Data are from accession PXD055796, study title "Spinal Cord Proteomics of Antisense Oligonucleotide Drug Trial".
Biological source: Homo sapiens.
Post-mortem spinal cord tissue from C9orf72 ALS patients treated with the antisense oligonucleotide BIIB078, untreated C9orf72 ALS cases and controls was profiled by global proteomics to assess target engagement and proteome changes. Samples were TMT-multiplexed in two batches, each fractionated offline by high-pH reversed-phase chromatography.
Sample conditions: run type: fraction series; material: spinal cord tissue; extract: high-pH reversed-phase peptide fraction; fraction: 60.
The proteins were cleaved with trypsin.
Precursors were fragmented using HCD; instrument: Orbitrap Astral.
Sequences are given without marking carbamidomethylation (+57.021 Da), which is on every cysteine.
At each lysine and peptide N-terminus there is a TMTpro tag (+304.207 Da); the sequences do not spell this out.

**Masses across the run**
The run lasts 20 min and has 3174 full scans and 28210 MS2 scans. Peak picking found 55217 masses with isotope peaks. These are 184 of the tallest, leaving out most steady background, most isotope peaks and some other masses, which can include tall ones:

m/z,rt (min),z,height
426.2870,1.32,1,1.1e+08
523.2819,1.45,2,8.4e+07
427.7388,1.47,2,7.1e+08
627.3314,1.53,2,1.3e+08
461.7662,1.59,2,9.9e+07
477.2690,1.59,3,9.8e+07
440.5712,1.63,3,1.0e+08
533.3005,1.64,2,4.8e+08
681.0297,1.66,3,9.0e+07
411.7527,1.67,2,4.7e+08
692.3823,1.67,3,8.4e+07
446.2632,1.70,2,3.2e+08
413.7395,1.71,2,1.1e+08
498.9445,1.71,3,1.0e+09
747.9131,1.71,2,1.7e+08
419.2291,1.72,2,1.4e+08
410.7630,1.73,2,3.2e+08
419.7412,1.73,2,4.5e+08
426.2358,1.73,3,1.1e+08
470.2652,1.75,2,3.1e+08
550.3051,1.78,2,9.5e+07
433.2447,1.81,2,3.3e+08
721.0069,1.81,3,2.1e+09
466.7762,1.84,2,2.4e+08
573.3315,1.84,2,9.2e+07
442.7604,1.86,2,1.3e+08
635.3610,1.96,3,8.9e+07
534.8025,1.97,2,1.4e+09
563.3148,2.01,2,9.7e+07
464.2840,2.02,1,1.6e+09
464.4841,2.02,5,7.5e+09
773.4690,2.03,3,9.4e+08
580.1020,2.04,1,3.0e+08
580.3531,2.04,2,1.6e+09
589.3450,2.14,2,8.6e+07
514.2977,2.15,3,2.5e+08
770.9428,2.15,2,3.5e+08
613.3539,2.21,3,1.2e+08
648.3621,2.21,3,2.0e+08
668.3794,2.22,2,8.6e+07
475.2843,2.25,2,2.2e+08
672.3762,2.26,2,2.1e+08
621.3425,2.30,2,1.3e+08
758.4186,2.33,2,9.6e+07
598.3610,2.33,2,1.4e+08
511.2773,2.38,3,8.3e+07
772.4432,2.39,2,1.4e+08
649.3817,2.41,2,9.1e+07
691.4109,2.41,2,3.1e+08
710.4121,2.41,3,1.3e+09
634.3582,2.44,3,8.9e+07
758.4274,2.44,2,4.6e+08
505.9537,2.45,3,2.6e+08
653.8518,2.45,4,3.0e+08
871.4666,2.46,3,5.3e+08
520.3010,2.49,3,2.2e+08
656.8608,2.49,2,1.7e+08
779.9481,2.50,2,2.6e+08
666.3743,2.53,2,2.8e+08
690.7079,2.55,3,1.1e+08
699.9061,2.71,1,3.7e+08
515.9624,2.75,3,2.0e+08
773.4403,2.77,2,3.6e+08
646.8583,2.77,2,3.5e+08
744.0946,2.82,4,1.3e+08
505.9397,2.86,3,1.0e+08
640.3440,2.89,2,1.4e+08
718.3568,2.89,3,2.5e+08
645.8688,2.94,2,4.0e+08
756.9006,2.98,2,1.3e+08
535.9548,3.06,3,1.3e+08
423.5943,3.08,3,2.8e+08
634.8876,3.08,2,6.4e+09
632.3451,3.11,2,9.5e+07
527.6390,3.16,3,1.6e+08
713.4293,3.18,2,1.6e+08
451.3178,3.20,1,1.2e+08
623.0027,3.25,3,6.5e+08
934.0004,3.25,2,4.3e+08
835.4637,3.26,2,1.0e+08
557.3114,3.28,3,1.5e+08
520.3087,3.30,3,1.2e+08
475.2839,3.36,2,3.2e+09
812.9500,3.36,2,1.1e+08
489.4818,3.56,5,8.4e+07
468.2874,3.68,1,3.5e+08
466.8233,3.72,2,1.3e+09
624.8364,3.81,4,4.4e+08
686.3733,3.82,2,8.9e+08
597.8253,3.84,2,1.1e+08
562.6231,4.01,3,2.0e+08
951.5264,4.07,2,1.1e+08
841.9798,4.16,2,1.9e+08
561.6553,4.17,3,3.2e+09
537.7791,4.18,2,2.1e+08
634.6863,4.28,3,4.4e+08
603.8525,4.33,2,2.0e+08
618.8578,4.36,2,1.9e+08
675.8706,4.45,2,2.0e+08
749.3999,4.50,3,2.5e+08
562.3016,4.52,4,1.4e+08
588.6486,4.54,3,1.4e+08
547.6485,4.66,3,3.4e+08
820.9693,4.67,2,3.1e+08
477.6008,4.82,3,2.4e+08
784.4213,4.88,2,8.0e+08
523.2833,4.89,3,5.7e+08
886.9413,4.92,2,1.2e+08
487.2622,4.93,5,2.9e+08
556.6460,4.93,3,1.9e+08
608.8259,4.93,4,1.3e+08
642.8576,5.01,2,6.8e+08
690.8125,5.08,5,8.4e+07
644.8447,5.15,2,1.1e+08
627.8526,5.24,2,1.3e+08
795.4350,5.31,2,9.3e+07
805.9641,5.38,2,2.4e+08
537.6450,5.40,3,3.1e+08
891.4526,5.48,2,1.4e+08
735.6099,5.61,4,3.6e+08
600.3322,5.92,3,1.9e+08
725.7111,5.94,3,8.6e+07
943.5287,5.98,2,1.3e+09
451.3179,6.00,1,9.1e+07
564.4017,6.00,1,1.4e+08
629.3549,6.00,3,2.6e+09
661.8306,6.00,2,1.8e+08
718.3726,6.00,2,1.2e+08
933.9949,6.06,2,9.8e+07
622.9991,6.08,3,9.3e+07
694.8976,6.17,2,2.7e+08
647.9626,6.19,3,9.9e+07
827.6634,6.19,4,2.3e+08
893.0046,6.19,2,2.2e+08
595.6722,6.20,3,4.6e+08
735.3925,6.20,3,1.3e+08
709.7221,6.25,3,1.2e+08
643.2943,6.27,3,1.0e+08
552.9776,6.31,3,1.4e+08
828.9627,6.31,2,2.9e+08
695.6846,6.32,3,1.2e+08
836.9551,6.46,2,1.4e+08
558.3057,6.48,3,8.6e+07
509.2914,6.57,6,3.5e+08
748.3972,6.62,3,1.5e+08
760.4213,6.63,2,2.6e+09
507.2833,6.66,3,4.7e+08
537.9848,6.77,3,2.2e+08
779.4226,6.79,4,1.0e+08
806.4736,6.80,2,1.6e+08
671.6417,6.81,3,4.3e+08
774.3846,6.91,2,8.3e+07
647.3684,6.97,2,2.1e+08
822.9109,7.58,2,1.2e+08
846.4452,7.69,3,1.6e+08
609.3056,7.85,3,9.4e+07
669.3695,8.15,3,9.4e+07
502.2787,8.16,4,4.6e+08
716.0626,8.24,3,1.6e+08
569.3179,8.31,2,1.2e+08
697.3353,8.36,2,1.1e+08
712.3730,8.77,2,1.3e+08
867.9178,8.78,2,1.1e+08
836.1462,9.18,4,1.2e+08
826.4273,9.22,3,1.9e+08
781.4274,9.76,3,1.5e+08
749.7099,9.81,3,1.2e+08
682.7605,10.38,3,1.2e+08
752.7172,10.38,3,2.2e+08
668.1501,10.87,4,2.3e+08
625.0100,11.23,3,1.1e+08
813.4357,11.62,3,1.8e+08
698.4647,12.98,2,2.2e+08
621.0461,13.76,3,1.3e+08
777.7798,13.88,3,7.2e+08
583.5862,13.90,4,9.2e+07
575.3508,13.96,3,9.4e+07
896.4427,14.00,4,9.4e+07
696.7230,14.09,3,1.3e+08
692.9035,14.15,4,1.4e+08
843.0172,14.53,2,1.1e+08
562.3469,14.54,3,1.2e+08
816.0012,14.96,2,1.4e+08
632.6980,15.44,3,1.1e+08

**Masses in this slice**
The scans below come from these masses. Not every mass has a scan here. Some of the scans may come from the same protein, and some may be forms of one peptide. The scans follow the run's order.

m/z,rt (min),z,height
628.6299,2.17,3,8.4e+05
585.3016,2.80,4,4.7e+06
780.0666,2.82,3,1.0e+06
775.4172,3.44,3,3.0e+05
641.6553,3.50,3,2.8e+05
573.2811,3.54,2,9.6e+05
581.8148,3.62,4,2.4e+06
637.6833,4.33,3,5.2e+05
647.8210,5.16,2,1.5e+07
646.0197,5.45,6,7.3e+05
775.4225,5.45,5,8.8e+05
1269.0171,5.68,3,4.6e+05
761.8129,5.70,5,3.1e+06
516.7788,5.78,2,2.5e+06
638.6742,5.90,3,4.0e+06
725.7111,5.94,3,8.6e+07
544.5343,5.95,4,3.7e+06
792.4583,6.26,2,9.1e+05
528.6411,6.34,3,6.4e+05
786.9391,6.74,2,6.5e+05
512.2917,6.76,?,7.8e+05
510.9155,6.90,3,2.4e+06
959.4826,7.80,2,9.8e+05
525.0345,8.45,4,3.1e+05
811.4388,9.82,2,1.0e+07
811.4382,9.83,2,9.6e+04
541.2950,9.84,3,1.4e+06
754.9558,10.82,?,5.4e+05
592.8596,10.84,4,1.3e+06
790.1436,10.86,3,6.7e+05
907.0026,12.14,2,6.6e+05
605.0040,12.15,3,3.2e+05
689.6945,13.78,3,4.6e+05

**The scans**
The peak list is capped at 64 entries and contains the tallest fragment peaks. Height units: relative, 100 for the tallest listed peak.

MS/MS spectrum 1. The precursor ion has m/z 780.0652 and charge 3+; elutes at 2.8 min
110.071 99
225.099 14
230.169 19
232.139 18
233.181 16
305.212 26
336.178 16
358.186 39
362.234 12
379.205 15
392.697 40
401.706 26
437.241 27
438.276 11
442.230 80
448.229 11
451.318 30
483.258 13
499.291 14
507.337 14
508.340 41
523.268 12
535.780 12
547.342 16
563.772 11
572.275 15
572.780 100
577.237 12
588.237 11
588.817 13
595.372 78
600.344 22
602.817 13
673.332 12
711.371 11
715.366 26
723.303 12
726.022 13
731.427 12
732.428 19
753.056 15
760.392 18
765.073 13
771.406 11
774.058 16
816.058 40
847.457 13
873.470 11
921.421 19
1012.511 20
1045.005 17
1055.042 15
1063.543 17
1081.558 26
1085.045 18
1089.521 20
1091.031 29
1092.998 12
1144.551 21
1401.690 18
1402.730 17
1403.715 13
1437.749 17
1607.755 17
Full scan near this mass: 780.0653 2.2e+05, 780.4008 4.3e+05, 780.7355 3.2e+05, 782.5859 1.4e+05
Best candidate: GHTDSVQDISFDHSGK (confident, 99%)
Explained peaks:
immonium H	110.071
HS internal	225.099
intact tag	305.212
b4^2	358.186
b1	362.234
b5-H2O^2	392.697
b5^2	401.706
b6-H2O^2	442.230
y1	451.318
b2	499.291
y2	508.340
b8-H2O^2	563.772
b8^2	572.780
y8-H2O^2	588.817
y3	595.372
b3	600.344
b4	715.366
y4	732.428
y11-NH3^2	760.392
precursor-H2O^3	774.058
y5	847.457
b7-NH3	1012.511
y7-H2O	1063.543
y7	1081.558
b8	1144.551

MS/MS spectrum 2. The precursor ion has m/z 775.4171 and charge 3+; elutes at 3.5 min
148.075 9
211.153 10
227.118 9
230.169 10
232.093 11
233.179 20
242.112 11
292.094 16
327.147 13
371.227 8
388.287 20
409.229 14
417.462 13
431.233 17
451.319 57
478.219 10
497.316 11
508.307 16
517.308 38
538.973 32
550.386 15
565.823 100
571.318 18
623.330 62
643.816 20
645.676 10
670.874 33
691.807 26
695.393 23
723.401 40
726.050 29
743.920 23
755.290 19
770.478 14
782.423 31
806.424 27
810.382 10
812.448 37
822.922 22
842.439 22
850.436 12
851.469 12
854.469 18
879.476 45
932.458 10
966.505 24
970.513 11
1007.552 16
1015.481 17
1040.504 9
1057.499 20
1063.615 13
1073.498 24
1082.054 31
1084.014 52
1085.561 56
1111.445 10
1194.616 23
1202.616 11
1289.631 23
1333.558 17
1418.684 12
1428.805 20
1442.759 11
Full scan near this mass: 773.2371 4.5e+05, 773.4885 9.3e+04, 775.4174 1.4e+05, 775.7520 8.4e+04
Best candidate: KYDDDISPSEDK (confident, 99%)
Explained peaks:
y5-H2O^2	431.233
y1	451.319
b3^2	508.307
b4^2	565.823
b5^2	623.330
b6-H2O^2	670.874
y3	695.393
b7^2	723.401
y4	782.423
b9-H2O^2	806.424
y5	879.476
y6	966.505
y8	1194.616

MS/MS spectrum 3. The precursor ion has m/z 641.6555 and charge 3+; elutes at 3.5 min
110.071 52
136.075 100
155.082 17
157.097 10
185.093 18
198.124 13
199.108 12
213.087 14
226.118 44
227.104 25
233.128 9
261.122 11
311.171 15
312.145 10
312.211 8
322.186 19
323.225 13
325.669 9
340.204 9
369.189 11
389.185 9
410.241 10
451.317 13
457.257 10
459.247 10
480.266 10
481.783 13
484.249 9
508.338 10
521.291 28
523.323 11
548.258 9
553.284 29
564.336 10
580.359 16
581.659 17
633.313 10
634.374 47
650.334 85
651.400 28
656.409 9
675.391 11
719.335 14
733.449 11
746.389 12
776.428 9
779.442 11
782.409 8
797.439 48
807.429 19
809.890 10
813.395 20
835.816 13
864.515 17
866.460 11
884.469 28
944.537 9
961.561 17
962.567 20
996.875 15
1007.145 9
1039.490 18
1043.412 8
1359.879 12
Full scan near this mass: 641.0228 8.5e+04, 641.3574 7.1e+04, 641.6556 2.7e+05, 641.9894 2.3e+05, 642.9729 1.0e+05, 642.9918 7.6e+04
Best candidate: TDLYSPEYPGPSHR (confident, 99%)
Explained peaks:
immonium H	110.071
immonium Y	136.075
PG internal	155.082
SP-CO internal	157.097
SP internal	185.093
PE-CO internal	199.108
PE internal	227.104
YP-CO internal	233.128
YP internal	261.122
y6^2	325.669
b2	521.291
y5	553.284
y6-NH3	633.313
b3	634.374
y6	650.334
b4	797.439
y7	813.395
b5-H2O	866.460
b5	884.469
y9	1039.490

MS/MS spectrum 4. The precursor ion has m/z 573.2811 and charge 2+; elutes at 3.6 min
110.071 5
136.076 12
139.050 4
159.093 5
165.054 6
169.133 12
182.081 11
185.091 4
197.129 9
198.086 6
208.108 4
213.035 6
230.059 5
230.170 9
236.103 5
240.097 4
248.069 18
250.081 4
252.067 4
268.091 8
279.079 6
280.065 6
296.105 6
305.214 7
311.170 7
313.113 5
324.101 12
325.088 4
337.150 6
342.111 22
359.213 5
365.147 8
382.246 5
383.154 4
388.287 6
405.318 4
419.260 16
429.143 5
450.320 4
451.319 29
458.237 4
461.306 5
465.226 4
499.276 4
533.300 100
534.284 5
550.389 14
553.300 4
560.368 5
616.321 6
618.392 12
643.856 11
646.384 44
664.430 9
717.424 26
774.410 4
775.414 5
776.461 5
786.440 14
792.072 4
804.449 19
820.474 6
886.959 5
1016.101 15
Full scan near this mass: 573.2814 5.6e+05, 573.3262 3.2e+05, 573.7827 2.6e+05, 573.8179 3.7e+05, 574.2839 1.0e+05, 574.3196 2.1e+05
Best candidate: NNLASCY (confident, 99%)
Explained peaks:
immonium Y	136.076
y1	182.081
SC-H2O internal	230.059
SC internal	248.069
intact tag	305.214
y2-H2O	324.101
y2	342.111
b1	419.260
y3	429.143
b2	533.300
a3	618.392
b3	646.384
b4	717.424
a5	776.461
b5-H2O	786.440
b5	804.449

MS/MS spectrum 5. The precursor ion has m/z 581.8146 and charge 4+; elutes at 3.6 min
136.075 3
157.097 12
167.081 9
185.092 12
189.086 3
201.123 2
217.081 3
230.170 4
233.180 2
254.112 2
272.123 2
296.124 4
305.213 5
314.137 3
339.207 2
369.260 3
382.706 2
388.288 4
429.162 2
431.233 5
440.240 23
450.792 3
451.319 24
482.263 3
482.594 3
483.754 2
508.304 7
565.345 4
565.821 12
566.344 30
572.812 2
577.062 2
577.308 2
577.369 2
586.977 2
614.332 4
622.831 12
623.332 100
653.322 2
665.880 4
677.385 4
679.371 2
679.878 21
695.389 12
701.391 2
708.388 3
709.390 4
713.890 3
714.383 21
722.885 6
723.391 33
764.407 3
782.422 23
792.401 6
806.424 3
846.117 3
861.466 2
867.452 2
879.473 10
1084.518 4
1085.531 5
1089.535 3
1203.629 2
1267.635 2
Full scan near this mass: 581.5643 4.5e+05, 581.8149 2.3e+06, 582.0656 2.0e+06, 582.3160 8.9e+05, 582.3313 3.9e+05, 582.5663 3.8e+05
The same neutral mass as scan 2, in a different charge state and at about the same time. Shared peaks include that scan's b3^2, b4^2, b5^2, b7^2, y1, y3, y4 and y5.
Best candidate: KYDDDISPSEDK (confident, 99%)
Explained peaks:
immonium Y	136.075
SP-CO internal	157.097
SP-H2O internal	167.081
SP internal	185.092
SE-CO internal	189.086
IS internal	201.123
SE internal	217.081
SPS-H2O internal	254.112
SPS internal	272.123
PSE-H2O internal	296.124
intact tag	305.213
PSE internal	314.137
b1^2	369.260
y4-H2O^2	382.706
PSED internal	429.162
y5-H2O^2	431.233
y5^2	440.240
b2^2	450.792
y1	451.319
y6^2	483.754
b3^2	508.304
b4^2	565.821
y2	566.344
precursor-H2O^4	577.308
b5-H2O^2	614.332
b5^2	623.332
y3-H2O	677.385
b6^2	679.878
y3	695.389
b7-H2O^2	714.383
b7^2	723.391
y4-H2O	764.407
y4	782.422
b9-H2O^2	806.424
y5-H2O	861.466
y5	879.473

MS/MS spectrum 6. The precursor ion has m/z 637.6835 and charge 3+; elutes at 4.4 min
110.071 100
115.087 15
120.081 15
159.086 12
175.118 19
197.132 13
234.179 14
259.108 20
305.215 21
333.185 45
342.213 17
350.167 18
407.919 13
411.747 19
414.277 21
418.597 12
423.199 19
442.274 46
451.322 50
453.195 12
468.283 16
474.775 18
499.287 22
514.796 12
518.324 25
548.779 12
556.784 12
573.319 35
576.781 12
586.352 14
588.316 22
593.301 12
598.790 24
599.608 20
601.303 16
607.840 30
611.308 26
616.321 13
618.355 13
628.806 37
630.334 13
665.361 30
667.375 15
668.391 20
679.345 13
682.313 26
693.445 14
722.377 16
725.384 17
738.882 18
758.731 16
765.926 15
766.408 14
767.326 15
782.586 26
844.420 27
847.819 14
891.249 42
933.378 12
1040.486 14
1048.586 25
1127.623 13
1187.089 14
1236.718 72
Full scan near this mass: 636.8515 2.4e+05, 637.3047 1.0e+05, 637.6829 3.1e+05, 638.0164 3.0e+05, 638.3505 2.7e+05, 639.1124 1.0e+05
Best candidate: AAAM(+15.99)TPPEEELK (confident, 99%)
Explained peaks:
intact tag	305.215
y4^2	411.747
y1	451.322
b3	518.324
y7^2	573.319
b4	665.361
y3	693.445
b5	766.408
y6	1048.586
y7-H2O	1127.623

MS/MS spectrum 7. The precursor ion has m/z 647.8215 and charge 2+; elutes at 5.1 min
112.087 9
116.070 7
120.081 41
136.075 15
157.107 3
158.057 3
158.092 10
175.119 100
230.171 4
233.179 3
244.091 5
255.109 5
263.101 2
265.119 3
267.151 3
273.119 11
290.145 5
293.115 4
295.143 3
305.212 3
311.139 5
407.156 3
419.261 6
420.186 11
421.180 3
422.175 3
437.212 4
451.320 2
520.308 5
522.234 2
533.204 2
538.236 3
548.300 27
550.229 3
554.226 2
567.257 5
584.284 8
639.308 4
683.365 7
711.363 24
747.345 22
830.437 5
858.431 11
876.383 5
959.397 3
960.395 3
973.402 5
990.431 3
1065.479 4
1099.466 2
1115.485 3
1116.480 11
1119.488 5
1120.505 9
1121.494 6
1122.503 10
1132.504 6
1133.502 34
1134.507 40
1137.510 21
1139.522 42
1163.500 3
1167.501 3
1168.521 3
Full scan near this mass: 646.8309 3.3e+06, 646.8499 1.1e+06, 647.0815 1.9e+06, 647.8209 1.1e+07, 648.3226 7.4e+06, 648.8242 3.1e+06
Best candidate: NEYFFDR (confident, 99%)
Explained peaks:
immonium R-NH3	112.087
immonium F	120.081
immonium Y	136.075
y1-H2O	157.107
y1-NH3	158.092
y1	175.119
FD internal	263.101
EY-CO internal	265.119
FF-CO internal	267.151
y2-NH3	273.119
y2	290.145
EY internal	293.115
FF internal	295.143
intact tag	305.212
YF internal	311.139
b1	419.261
y3-NH3	420.186
y3	437.212
a2	520.308
b2	548.300
y4-NH3	567.257
y4	584.284
precursor-NH3^2	639.308
a3	683.365
b3	711.363
y5	747.345
a4	830.437
b4	858.431
y6	876.383

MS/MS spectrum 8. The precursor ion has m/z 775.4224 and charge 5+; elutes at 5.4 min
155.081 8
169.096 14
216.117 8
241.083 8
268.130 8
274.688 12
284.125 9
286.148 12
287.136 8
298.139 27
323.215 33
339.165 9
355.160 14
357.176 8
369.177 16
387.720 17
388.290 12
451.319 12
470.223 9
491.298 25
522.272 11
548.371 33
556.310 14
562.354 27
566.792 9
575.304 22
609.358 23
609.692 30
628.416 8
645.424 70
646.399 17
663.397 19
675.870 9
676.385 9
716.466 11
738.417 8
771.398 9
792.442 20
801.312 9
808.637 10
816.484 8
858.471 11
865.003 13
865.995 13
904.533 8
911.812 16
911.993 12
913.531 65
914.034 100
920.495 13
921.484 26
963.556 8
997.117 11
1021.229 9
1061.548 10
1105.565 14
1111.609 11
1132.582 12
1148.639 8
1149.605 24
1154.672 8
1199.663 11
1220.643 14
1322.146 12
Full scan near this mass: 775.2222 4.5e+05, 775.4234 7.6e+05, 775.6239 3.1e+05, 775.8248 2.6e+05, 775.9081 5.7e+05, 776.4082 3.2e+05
Best candidate: SVATEERAAPSTAPAEATPPKPGEAEAPPK picked at isotope +3 (fairly confident, 90%)
Explained peaks:
y2^2	274.688
PGE internal	284.125
PAE internal	298.139
y3^2	323.215
PGEA internal	355.160
APST internal	357.176
APAE internal	369.177
y1	451.319
PAEAT internal	470.223
y2	548.371
b3	562.354
y12^3	609.358
y12^3+i	609.692
y3	645.424
b4	663.397
y4	716.466
b5	792.442
y10^2	816.484
y11^2	865.003
y12-H2O^2	904.533
y12^2	913.531
y12^2+i	914.034
b6	921.484
b8	1148.639
y9	1199.663

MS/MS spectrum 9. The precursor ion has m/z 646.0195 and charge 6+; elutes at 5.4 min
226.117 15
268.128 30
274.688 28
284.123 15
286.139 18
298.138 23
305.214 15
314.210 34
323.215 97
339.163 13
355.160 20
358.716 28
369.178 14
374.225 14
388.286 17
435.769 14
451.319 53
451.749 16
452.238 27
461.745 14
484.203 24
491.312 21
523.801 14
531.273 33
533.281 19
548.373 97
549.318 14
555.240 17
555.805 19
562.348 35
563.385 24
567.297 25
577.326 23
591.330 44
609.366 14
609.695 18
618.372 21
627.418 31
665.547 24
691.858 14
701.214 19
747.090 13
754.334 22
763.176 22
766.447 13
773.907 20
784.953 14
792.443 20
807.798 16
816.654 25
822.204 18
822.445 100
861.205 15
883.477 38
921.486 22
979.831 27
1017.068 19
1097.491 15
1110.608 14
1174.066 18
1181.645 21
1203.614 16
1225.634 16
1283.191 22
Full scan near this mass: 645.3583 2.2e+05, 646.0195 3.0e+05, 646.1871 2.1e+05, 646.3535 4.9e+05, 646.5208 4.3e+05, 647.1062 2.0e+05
Best candidate: SVATEERAAPSTAPAEATPPKPGEAEAPPK picked at isotope +1 (tentative, 45%)
Explained peaks:
PST-H2O internal	268.128
y2^2	274.688
PGE internal	284.123
PST internal	286.139
PAE internal	298.138
intact tag	305.214
y3^2	323.215
PGEA internal	355.160
APAE internal	369.178
y1	451.319
PGEAE internal	484.203
b2	491.312
y2	548.373
PGEAEA internal	555.240
b3	562.348
y9-H2O^2	591.330
y12^3	609.366
y12^3+i	609.695
y3-H2O	627.418
b5	792.443
b6	921.486
y9-H2O	1181.645

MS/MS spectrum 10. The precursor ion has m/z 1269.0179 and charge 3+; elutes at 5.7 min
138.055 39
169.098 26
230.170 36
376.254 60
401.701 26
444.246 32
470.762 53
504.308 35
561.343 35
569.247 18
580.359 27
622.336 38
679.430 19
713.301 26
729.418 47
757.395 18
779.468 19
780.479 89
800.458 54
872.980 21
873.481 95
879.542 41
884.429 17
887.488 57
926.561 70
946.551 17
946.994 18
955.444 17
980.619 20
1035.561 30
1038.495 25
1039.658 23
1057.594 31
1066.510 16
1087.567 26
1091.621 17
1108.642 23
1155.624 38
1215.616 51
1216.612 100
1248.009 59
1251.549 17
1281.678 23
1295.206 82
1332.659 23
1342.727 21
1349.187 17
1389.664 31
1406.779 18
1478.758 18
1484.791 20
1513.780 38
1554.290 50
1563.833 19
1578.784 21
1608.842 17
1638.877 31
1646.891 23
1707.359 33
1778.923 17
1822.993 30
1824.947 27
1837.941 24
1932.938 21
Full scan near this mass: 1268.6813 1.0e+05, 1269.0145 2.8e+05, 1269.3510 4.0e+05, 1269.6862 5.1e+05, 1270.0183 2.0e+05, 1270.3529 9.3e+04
Best candidate: AQGPAASAEEPKPVEAPAANSDQTVTVKE (confident, 99%)
Explained peaks:
PA internal	169.098
b1	376.254
b2	504.308
y2	580.359
y3	679.430
b5	729.418
y4	780.479
b6	800.458
b12^2	873.481
y5	879.542
b7	887.488
PKPVEA internal	926.561
b9	1087.567
y7-NH3	1091.621
y7	1108.642
b18^2	1155.624
b10	1216.612
y19^2	1295.206
b22^2	1349.187
y11-NH3	1478.758
b26^2	1563.833

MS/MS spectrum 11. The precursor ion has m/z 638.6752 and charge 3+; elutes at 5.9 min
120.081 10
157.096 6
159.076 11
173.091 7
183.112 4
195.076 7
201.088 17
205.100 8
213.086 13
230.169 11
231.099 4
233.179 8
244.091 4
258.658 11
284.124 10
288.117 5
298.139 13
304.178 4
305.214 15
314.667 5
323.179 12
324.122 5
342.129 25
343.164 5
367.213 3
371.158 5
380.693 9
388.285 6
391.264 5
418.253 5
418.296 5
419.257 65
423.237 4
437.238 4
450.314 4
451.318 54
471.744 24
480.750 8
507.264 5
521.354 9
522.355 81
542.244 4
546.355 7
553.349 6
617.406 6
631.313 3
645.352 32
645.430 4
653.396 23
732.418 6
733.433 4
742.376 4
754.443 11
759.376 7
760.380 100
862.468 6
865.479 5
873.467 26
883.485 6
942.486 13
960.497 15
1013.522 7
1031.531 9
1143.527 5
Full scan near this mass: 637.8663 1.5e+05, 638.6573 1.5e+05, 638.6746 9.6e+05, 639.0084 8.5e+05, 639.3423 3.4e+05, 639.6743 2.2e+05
Best candidate: NPEDLSAETMAK (confident, 99%)
Explained peaks:
SA internal	159.076
AE-CO internal	173.091
AE internal	201.088
ET-H2O internal	213.086
ET internal	231.099
SAE internal	288.117
intact tag	305.214
PED internal	342.129
a1	391.264
b1	419.257
y1	451.318
y2	522.355
PEDLS internal	542.244
b3	645.352
y3	653.396
b4-H2O	742.376
y4	754.443
b4	760.380
y5-H2O	865.479
b5	873.467
y5	883.485
b6-H2O	942.486
b6	960.497
b7-H2O	1013.522
b7	1031.531

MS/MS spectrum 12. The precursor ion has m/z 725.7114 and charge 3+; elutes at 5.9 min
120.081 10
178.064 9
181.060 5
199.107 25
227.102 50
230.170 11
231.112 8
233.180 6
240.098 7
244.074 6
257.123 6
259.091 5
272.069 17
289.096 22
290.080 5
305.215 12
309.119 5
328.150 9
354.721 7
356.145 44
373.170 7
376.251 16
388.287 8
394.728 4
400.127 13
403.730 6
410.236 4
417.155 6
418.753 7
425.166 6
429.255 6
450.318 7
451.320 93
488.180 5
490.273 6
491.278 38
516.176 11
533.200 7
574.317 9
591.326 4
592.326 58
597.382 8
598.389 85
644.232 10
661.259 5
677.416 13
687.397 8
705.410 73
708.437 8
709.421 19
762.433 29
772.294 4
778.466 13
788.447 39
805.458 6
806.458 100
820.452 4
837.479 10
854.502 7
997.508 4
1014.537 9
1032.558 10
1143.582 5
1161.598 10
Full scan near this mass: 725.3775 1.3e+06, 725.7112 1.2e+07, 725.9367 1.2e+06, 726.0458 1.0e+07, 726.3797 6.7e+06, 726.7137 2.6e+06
Best candidate: ADTLTPEECQQFK (confident, 99%)
Explained peaks:
immonium F	120.081
TP internal	199.107
PE internal	227.102
QQ internal	257.123
EE internal	259.091
EC-H2O internal	272.069
CQ internal	289.096
EC internal	290.080
intact tag	305.215
TPE internal	328.150
PEE internal	356.145
b1	376.251
CQQ internal	417.155
y1	451.320
b2	491.278
PEEC internal	516.176
b3-H2O	574.317
b3	592.326
y2	598.389
PEECQ internal	644.232
a4	677.416
b4-H2O	687.397
b4	705.410
y3-H2O	708.437
y3-NH3	709.421
PEECQQ internal	772.294
a5	778.466
b5-H2O	788.447
b5	806.458
y4-NH3	837.479
y4	854.502
y5-NH3	997.508
y5	1014.537
b7	1032.558
y6	1143.582
b8	1161.598

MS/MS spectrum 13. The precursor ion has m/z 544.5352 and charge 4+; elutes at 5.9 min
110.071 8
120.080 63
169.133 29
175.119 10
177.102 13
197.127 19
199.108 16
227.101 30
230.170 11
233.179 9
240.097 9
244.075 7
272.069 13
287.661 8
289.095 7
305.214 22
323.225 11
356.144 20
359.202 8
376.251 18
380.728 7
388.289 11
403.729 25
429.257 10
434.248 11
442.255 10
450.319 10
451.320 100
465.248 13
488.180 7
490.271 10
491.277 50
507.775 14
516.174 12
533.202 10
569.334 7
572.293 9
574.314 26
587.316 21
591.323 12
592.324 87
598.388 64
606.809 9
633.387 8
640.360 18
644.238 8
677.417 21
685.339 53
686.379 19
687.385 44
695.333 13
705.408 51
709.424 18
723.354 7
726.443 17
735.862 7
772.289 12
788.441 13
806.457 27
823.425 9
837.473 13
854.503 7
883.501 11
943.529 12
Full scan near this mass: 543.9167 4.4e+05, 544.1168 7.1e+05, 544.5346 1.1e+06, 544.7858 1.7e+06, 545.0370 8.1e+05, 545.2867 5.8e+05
Same neutral mass as scan 12, in a different charge state and at about the same time. Recurring here: that scan's b1, b2, b3, b4, b5, y1, y2 and y4.
Best candidate: ADTLTPEECQQFK (confident, 99%)
Explained peaks:
immonium F	120.080
TP internal	199.108
PE internal	227.101
CQ internal	289.095
intact tag	305.214
PEE internal	356.144
b1	376.251
y1	451.320
b2	491.277
y5^2	507.775
PEEC internal	516.174
y6^2	572.293
b3-H2O	574.314
b3	592.324
y2	598.388
a4	677.417
y8^2	685.339
b4	705.408
y3-NH3	709.424
y3	726.443
y9^2	735.862
PEECQQ internal	772.289
b5-H2O	788.441
b5	806.457
y4-NH3	837.473
y4	854.503

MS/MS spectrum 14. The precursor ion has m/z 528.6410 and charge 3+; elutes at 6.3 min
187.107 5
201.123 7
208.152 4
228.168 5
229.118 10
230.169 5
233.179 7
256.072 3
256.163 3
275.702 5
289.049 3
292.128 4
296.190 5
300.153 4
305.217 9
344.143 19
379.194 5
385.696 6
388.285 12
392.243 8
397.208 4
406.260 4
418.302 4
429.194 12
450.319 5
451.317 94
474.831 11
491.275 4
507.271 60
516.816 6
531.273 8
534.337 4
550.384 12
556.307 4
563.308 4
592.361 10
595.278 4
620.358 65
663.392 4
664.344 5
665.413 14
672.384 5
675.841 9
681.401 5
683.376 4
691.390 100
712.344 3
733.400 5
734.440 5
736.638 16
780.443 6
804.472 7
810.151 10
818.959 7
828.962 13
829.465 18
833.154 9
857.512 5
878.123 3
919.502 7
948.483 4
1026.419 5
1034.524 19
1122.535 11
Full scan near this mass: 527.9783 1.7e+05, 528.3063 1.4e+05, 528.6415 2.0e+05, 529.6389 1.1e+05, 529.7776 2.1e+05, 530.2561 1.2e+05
Best candidate: SDIAIDDVK (confident, 99%)
Explained peaks:
DI-CO internal	201.123
DI internal	229.118
DIA internal	300.153
IDD internal	344.143
b1	392.243
y1	451.317
b2	507.271
y2	550.384
a3	592.361
b3	620.358
a4	663.392
y3	665.413
b4	691.390
y4	780.443
b5	804.472
b6	919.502
b7	1034.524

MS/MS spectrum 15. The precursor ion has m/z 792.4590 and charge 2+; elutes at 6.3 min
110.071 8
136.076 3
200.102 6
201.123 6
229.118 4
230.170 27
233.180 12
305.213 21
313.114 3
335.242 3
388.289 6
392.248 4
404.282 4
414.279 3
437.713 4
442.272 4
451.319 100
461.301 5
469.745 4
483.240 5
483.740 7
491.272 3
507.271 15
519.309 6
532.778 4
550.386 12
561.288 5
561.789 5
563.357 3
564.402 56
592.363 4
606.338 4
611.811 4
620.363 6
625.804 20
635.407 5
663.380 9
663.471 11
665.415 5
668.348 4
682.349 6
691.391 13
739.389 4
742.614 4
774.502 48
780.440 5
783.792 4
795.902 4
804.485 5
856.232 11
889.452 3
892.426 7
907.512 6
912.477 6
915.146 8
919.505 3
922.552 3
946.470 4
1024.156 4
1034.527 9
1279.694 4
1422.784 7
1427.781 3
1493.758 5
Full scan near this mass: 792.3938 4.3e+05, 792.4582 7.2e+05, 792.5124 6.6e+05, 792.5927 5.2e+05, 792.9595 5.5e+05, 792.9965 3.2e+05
Same neutral mass as scan 14, in a different charge state and at about the same time. The peaks in common include that scan's b4, b5, b6, b7, y1, y2, y3 and y4.
Best candidate: SDIAIDDVK (confident, 99%)
Explained peaks:
intact tag	305.213
b1	392.248
y1	451.319
b2	507.271
y2	550.386
a3	592.363
b3	620.363
y3	665.415
b4	691.391
y4	780.440
b5	804.485
b6	919.505
b7	1034.527

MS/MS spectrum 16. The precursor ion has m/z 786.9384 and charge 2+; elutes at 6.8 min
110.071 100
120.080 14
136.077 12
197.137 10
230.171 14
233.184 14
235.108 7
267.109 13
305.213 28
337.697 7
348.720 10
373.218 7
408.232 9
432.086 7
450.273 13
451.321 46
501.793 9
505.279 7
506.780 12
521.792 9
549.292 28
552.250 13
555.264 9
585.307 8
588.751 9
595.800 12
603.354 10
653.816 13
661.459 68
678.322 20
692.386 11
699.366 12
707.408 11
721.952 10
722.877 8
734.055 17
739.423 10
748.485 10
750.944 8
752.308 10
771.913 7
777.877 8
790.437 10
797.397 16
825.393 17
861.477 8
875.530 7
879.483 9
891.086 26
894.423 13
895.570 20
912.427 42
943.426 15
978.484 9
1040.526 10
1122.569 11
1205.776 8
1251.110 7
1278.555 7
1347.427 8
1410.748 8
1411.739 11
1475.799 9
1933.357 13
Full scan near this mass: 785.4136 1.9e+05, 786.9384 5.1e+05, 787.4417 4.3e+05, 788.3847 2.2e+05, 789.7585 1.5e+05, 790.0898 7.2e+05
Best candidate: EDEFSPLK (confident, 98%)
Explained peaks:
immonium F	120.080
intact tag	305.213
y1	451.321
b2	549.292
y3	661.459
b3	678.322
y4	748.485
a4	797.397
b4	825.393
b5-H2O	894.423
y5	895.570
b5	912.427
b7	1122.569

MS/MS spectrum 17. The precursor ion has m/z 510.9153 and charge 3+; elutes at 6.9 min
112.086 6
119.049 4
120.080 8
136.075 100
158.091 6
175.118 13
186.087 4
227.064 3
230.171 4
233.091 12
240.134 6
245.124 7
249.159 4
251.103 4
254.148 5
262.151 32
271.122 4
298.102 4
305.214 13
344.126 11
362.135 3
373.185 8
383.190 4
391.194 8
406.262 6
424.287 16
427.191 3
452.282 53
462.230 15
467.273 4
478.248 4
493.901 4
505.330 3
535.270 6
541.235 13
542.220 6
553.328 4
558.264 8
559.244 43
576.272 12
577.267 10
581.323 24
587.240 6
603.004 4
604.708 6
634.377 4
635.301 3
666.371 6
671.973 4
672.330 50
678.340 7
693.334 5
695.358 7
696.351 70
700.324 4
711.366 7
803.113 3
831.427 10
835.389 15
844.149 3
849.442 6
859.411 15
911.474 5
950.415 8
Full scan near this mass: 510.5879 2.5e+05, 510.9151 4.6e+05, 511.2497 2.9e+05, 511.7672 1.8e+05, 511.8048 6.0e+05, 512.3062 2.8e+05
Best candidate: FEDYLN(-17.03)AESR (leaning, 75%)
Explained peaks:
immonium R-NH3	112.086
immonium F	120.080
immonium Y	136.075
y1-NH3	158.091
y1	175.118
y2-NH3	245.124
y2	262.151
y5-H2O^2	271.122
N(-17.03)AE internal	298.102
intact tag	305.214
y3-H2O	373.185
y3	391.194
a1	424.287
b1	452.282
y4	462.230
y5-H2O	541.235
y5-NH3	542.220
a2	553.328
y5	559.244
b2	581.323
y6	672.330
b3-H2O	678.340
b3	696.351
y7	835.389
b4	859.411
y8	950.415

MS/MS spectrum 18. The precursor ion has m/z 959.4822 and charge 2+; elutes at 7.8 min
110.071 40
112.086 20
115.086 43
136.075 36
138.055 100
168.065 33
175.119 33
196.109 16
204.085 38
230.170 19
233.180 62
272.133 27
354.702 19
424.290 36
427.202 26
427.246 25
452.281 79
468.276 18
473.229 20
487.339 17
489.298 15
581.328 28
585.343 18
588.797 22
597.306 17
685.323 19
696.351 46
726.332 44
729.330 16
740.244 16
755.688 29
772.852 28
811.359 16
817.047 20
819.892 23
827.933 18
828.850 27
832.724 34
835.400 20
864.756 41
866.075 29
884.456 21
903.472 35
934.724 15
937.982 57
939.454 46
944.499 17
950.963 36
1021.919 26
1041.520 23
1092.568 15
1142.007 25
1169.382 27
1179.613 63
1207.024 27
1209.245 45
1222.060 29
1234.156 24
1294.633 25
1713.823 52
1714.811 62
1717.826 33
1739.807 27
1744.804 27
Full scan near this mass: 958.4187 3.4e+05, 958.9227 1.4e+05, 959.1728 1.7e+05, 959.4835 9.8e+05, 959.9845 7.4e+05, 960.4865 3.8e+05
Best candidate: no confident match

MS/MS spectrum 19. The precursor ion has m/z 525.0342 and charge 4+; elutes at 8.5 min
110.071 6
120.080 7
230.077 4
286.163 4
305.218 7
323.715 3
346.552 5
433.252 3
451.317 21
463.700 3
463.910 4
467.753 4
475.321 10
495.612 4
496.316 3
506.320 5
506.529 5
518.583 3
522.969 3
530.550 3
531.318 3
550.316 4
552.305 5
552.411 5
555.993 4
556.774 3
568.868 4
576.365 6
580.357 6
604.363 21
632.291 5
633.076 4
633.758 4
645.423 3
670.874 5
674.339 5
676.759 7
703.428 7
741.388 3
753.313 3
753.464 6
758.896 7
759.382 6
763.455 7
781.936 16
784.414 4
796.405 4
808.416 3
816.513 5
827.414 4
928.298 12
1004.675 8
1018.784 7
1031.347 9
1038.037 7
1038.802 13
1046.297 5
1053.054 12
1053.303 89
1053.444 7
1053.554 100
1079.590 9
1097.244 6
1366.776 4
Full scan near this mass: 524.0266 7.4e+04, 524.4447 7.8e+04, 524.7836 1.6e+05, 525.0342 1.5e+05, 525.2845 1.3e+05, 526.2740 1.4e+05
Best candidate: VAEVLNDPENMEK picked at isotope +1 (fairly confident, 90%)
Explained peaks:
y1	451.317
b2	475.321
a3	576.365
y2	580.357
b3	604.363
y8-NH3^2	632.291
b4	703.428
y4-NH3	808.416
b5	816.513

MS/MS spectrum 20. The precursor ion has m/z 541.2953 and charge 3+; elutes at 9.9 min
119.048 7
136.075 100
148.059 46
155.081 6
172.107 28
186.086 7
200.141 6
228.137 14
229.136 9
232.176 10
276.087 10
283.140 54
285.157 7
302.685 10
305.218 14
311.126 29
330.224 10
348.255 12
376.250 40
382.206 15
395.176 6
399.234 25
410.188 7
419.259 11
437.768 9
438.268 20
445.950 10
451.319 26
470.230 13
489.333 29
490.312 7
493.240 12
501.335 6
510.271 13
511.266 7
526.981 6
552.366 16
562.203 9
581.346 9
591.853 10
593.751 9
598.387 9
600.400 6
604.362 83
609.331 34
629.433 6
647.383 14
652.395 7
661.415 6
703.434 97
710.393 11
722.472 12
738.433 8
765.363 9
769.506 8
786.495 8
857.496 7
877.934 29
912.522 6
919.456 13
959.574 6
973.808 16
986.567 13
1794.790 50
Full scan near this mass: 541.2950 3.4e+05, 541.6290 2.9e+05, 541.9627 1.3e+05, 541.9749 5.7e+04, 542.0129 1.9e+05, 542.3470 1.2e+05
Best candidate: AIDVPGQVQVYE (confident, 99%)
Explained peaks:
immonium Y	136.075
y1	148.059
PG internal	155.081
GQ internal	186.086
PGQ internal	283.140
GQV internal	285.157
y2	311.126
a1	348.255
b1	376.250
VPGQ internal	382.206
y3	410.188
b2	489.333
b3	604.362
PGQVQV internal	609.331
b4	703.434
y6	765.363
b6	857.496
y8	919.456

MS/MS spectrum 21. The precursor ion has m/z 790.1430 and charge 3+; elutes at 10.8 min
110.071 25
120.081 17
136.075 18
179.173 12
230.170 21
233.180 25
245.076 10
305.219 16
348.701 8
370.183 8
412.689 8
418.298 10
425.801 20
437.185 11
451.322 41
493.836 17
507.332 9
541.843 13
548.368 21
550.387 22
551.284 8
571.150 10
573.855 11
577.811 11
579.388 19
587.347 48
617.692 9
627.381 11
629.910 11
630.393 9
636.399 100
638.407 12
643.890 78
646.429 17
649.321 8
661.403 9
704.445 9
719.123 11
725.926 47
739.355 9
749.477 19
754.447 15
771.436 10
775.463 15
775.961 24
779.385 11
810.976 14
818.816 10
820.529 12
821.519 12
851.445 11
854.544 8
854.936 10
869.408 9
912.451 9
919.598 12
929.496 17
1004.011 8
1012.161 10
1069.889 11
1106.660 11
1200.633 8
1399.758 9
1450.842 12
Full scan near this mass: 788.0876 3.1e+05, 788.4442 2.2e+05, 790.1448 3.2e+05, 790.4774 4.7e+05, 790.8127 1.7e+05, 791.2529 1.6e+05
Best candidate: KLYCIYVAIGQK (confident, 98%)
Explained peaks:
immonium Y	136.075
b2^2	425.801
LYC internal	437.185
y1	451.322
b3^2	507.332
y2	579.388
b4^2	587.347
y3	636.399
b5^2	643.890
y4	749.477
y5	820.529
y6	919.598

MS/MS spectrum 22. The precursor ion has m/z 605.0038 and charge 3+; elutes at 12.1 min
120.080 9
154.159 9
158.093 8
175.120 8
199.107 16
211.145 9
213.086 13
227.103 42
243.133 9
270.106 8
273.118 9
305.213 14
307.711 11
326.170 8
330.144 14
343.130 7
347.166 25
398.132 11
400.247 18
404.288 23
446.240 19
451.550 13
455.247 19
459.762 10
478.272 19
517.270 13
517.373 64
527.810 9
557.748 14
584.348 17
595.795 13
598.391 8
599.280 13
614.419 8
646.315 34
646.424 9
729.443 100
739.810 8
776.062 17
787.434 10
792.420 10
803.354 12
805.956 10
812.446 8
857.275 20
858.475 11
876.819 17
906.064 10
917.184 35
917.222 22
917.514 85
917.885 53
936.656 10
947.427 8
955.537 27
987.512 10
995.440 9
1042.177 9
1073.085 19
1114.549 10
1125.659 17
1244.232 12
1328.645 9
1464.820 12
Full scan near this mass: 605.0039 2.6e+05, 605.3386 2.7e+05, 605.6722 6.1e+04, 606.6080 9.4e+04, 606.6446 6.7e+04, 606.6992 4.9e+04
Best candidate: VLPDPEVLEAVGDR (confident, 99%)
Explained peaks:
y1-NH3	158.093
y1	175.120
y2-NH3	273.118
intact tag	305.213
LPD internal	326.170
y3-NH3	330.144
y3	347.166
b1	404.288
y4	446.240
y5	517.270
b2	517.373
b3	614.419
y6	646.315
b4	729.443
y8	858.475
b6	955.537
y9	987.512

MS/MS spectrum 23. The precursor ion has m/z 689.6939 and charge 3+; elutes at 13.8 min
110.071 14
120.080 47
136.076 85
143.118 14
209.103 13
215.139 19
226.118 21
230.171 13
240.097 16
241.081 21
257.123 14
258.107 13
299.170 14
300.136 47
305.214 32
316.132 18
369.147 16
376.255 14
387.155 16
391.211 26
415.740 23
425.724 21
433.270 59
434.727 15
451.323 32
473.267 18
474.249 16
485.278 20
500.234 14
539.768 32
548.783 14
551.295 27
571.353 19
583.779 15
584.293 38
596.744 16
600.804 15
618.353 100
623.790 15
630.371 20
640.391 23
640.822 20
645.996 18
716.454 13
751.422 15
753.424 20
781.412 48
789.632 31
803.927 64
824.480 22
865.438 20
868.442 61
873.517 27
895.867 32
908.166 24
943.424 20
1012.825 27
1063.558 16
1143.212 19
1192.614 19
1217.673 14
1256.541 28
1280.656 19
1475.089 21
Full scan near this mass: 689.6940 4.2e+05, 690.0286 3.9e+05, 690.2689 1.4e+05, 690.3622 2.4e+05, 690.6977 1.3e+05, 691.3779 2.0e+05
Best candidate: QGQYSPMAIEEQVAVI (leaning, 75%)
Explained peaks:
immonium Y	136.076
QVA internal	299.170
PMA internal	300.136
intact tag	305.214
SPM internal	316.132
b1	433.270
b2-NH3	473.267
IEEQ internal	500.234
b3	618.353
b4	781.412
b5	868.442
b9	1280.656

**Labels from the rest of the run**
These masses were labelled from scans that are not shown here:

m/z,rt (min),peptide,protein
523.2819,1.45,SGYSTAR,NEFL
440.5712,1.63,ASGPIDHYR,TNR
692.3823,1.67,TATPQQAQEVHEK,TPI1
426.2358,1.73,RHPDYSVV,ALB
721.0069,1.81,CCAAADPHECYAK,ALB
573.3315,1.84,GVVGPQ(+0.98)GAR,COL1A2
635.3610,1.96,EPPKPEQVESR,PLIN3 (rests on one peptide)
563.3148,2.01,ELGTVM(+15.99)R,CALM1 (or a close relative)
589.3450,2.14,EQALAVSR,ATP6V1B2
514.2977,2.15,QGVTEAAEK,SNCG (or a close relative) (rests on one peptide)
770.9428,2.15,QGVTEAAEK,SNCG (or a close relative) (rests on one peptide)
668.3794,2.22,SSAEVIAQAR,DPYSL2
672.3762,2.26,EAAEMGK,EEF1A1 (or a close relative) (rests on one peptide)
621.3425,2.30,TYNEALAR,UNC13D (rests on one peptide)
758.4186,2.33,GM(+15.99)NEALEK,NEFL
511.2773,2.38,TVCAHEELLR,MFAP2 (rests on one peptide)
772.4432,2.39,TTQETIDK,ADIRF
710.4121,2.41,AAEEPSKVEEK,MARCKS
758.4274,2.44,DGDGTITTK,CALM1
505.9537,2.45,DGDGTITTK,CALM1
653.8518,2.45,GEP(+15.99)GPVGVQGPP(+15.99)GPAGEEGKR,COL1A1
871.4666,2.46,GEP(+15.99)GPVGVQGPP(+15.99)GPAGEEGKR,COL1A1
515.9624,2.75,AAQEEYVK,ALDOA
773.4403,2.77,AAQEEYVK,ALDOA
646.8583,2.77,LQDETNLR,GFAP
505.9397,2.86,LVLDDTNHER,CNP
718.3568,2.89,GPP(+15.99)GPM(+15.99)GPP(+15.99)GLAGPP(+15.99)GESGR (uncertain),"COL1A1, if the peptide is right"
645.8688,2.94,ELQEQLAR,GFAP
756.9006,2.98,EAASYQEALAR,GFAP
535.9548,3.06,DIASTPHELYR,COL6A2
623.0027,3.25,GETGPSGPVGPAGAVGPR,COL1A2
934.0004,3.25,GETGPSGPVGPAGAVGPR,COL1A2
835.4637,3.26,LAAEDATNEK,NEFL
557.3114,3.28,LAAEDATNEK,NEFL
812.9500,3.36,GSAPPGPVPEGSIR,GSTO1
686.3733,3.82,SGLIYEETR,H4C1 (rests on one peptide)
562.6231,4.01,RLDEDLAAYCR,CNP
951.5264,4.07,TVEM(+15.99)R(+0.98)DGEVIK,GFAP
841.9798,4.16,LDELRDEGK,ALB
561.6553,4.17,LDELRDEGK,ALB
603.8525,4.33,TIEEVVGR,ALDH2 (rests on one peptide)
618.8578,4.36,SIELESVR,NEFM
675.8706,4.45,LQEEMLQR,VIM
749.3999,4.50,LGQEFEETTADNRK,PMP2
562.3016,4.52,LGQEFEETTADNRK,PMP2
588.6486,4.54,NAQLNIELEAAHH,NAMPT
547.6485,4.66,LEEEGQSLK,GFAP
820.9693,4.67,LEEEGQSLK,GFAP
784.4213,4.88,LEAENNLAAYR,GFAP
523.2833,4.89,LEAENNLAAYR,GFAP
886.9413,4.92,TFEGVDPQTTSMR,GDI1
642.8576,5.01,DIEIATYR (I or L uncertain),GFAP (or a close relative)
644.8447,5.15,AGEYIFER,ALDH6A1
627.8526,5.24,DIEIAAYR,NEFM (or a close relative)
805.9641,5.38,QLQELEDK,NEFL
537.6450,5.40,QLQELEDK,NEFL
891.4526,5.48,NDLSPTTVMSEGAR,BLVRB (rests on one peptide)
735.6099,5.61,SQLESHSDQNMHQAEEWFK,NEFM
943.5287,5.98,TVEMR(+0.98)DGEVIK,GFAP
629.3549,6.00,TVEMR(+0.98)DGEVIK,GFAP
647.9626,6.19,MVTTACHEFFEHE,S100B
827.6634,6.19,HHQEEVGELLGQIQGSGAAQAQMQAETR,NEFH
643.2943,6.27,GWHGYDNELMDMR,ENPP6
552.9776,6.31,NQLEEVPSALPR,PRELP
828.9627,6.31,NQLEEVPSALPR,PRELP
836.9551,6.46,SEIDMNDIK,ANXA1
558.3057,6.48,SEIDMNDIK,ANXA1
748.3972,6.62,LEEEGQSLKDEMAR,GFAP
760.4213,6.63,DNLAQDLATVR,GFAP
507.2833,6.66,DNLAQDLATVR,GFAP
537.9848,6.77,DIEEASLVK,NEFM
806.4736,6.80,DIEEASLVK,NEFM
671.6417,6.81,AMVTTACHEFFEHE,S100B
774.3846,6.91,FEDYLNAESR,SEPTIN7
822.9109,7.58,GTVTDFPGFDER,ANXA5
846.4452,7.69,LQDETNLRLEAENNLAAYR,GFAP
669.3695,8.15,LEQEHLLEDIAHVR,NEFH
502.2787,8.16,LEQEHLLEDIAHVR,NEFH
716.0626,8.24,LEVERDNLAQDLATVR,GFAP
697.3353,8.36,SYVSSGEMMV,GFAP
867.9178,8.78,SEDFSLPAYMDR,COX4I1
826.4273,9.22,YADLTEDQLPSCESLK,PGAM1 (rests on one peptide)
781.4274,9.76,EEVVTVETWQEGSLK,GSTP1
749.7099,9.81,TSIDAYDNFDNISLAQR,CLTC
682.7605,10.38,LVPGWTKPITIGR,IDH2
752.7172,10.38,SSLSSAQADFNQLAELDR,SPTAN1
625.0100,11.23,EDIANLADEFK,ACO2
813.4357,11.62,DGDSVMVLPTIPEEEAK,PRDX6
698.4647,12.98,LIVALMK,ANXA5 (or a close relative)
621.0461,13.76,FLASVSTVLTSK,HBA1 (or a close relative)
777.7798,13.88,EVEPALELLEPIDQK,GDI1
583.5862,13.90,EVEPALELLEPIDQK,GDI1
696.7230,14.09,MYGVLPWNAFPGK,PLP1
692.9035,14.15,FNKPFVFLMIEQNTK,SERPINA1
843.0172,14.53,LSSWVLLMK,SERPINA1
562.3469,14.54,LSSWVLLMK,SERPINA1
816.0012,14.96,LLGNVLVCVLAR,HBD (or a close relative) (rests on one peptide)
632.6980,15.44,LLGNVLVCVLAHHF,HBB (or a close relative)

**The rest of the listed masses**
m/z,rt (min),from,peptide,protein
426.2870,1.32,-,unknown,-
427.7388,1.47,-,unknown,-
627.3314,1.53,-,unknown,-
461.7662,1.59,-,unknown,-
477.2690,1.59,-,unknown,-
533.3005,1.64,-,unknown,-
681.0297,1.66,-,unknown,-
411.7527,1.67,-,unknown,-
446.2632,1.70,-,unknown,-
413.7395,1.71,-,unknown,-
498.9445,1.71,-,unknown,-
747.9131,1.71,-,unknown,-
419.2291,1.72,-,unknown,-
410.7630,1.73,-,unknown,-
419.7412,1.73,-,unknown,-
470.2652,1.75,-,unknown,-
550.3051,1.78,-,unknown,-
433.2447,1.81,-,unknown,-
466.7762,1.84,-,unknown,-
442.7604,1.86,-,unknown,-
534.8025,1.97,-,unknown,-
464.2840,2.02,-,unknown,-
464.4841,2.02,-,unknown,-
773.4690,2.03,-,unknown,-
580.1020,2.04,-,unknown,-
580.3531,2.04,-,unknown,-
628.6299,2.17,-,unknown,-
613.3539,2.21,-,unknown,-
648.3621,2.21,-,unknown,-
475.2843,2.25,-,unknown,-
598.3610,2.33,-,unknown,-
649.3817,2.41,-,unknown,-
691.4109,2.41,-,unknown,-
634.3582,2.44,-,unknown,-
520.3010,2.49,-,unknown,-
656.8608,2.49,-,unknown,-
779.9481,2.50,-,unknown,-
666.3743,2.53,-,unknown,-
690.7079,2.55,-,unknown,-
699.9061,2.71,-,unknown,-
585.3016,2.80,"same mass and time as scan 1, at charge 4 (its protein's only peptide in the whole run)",GHTDSVQDISFDHSGK,PAFAH1B1 (rests on one peptide)
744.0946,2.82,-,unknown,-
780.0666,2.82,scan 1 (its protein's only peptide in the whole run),GHTDSVQDISFDHSGK,PAFAH1B1 (rests on one peptide)
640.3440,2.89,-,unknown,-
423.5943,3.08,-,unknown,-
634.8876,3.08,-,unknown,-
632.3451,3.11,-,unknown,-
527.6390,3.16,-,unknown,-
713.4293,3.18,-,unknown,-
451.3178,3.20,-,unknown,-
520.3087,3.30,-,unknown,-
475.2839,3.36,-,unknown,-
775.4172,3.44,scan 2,KYDDDISPSEDK,KLC1
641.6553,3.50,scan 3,TDLYSPEYPGPSHR,SEPTIN7
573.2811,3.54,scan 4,NNLASCY,KLC1 (or a close relative)
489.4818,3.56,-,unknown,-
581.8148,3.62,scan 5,KYDDDISPSEDK,KLC1
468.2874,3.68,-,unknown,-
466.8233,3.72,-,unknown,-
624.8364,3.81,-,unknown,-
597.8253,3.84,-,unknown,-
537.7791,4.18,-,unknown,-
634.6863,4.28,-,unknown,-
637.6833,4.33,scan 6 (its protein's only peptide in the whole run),AAAM(+15.99)TPPEEELK,RAB3GAP1 (rests on one peptide)
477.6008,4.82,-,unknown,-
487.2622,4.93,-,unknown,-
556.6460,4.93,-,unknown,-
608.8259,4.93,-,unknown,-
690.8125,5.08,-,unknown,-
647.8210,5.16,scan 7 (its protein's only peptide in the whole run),NEYFFDR,KCNA10 (or a close relative) (rests on one peptide)
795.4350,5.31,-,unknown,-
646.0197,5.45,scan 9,SVATEERAAPSTAPAEATPPKPGEAEAPPK picked at isotope +1 (only a guess),"BAG3, if the peptide is right"
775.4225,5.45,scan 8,SVATEERAAPSTAPAEATPPKPGEAEAPPK picked at isotope +3,BAG3
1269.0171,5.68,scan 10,AQGPAASAEEPKPVEAPAANSDQTVTVKE,BASP1
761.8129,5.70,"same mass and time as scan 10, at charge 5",AQGPAASAEEPKPVEAPAANSDQTVTVKE,BASP1
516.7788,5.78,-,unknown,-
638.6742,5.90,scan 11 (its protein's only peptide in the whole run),NPEDLSAETMAK,PPME1 (rests on one peptide)
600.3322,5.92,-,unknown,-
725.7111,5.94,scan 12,ADTLTPEECQQFK,SEPTIN7
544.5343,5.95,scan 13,ADTLTPEECQQFK,SEPTIN7
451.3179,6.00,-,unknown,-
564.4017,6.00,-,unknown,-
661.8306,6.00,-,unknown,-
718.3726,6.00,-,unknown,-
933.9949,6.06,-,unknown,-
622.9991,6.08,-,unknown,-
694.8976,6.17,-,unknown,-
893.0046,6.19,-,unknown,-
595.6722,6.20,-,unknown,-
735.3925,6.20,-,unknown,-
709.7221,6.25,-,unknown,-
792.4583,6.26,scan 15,SDIAIDDVK,MAMDC2
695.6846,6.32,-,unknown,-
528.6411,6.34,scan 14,SDIAIDDVK,MAMDC2
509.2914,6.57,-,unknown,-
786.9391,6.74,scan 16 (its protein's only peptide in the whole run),EDEFSPLK,UAP1 (rests on one peptide)
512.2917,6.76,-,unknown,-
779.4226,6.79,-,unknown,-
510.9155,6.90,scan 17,FEDYLN(-17.03)AESR (uncertain),"SEPTIN7, if the peptide is right"
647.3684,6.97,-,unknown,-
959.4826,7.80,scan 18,unknown,-
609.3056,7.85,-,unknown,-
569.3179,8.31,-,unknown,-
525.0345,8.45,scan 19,VAEVLNDPENMEK picked at isotope +1,KLC1
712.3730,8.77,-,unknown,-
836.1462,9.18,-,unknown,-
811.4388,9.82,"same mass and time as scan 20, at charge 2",AIDVPGQVQVYE,BAG3
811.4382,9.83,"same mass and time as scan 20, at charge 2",AIDVPGQVQVYE,BAG3
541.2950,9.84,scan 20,AIDVPGQVQVYE,BAG3
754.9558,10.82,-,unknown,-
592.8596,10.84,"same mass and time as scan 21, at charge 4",KLYCIYVAIGQK,ATP5F1A
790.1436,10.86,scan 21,KLYCIYVAIGQK,ATP5F1A
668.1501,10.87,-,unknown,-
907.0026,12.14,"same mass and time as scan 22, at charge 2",VLPDPEVLEAVGDR,PBXIP1
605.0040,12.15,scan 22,VLPDPEVLEAVGDR,PBXIP1
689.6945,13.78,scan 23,QGQYSPMAIEEQVAVI (uncertain),"ATP5F1A, if the peptide is right"
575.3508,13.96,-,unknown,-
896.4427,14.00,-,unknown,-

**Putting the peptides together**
- Scans 2, 4, 5 and 19: 3 peptides of Kinesin light chain 1 (KLC1, Q07866). These scans cover residues 156-167, 385-391 and 506-518 of its 573 residues. 1 of the peptides could also come from a close relative.
- Scans 3, 12 and 13: 2 peptides of Septin-7 (SEPTIN7, Q16181). These scans cover residues 73-86 and 196-208 of its 437 residues. Scan 17 may belong here too.
- Scans 8 and 20: 2 peptides of BAG family molecular chaperone regulator 3 (BAG3, O95817). These scans cover residues 389-418 and 498-509 of its 575 residues. Scan 9 may belong here too.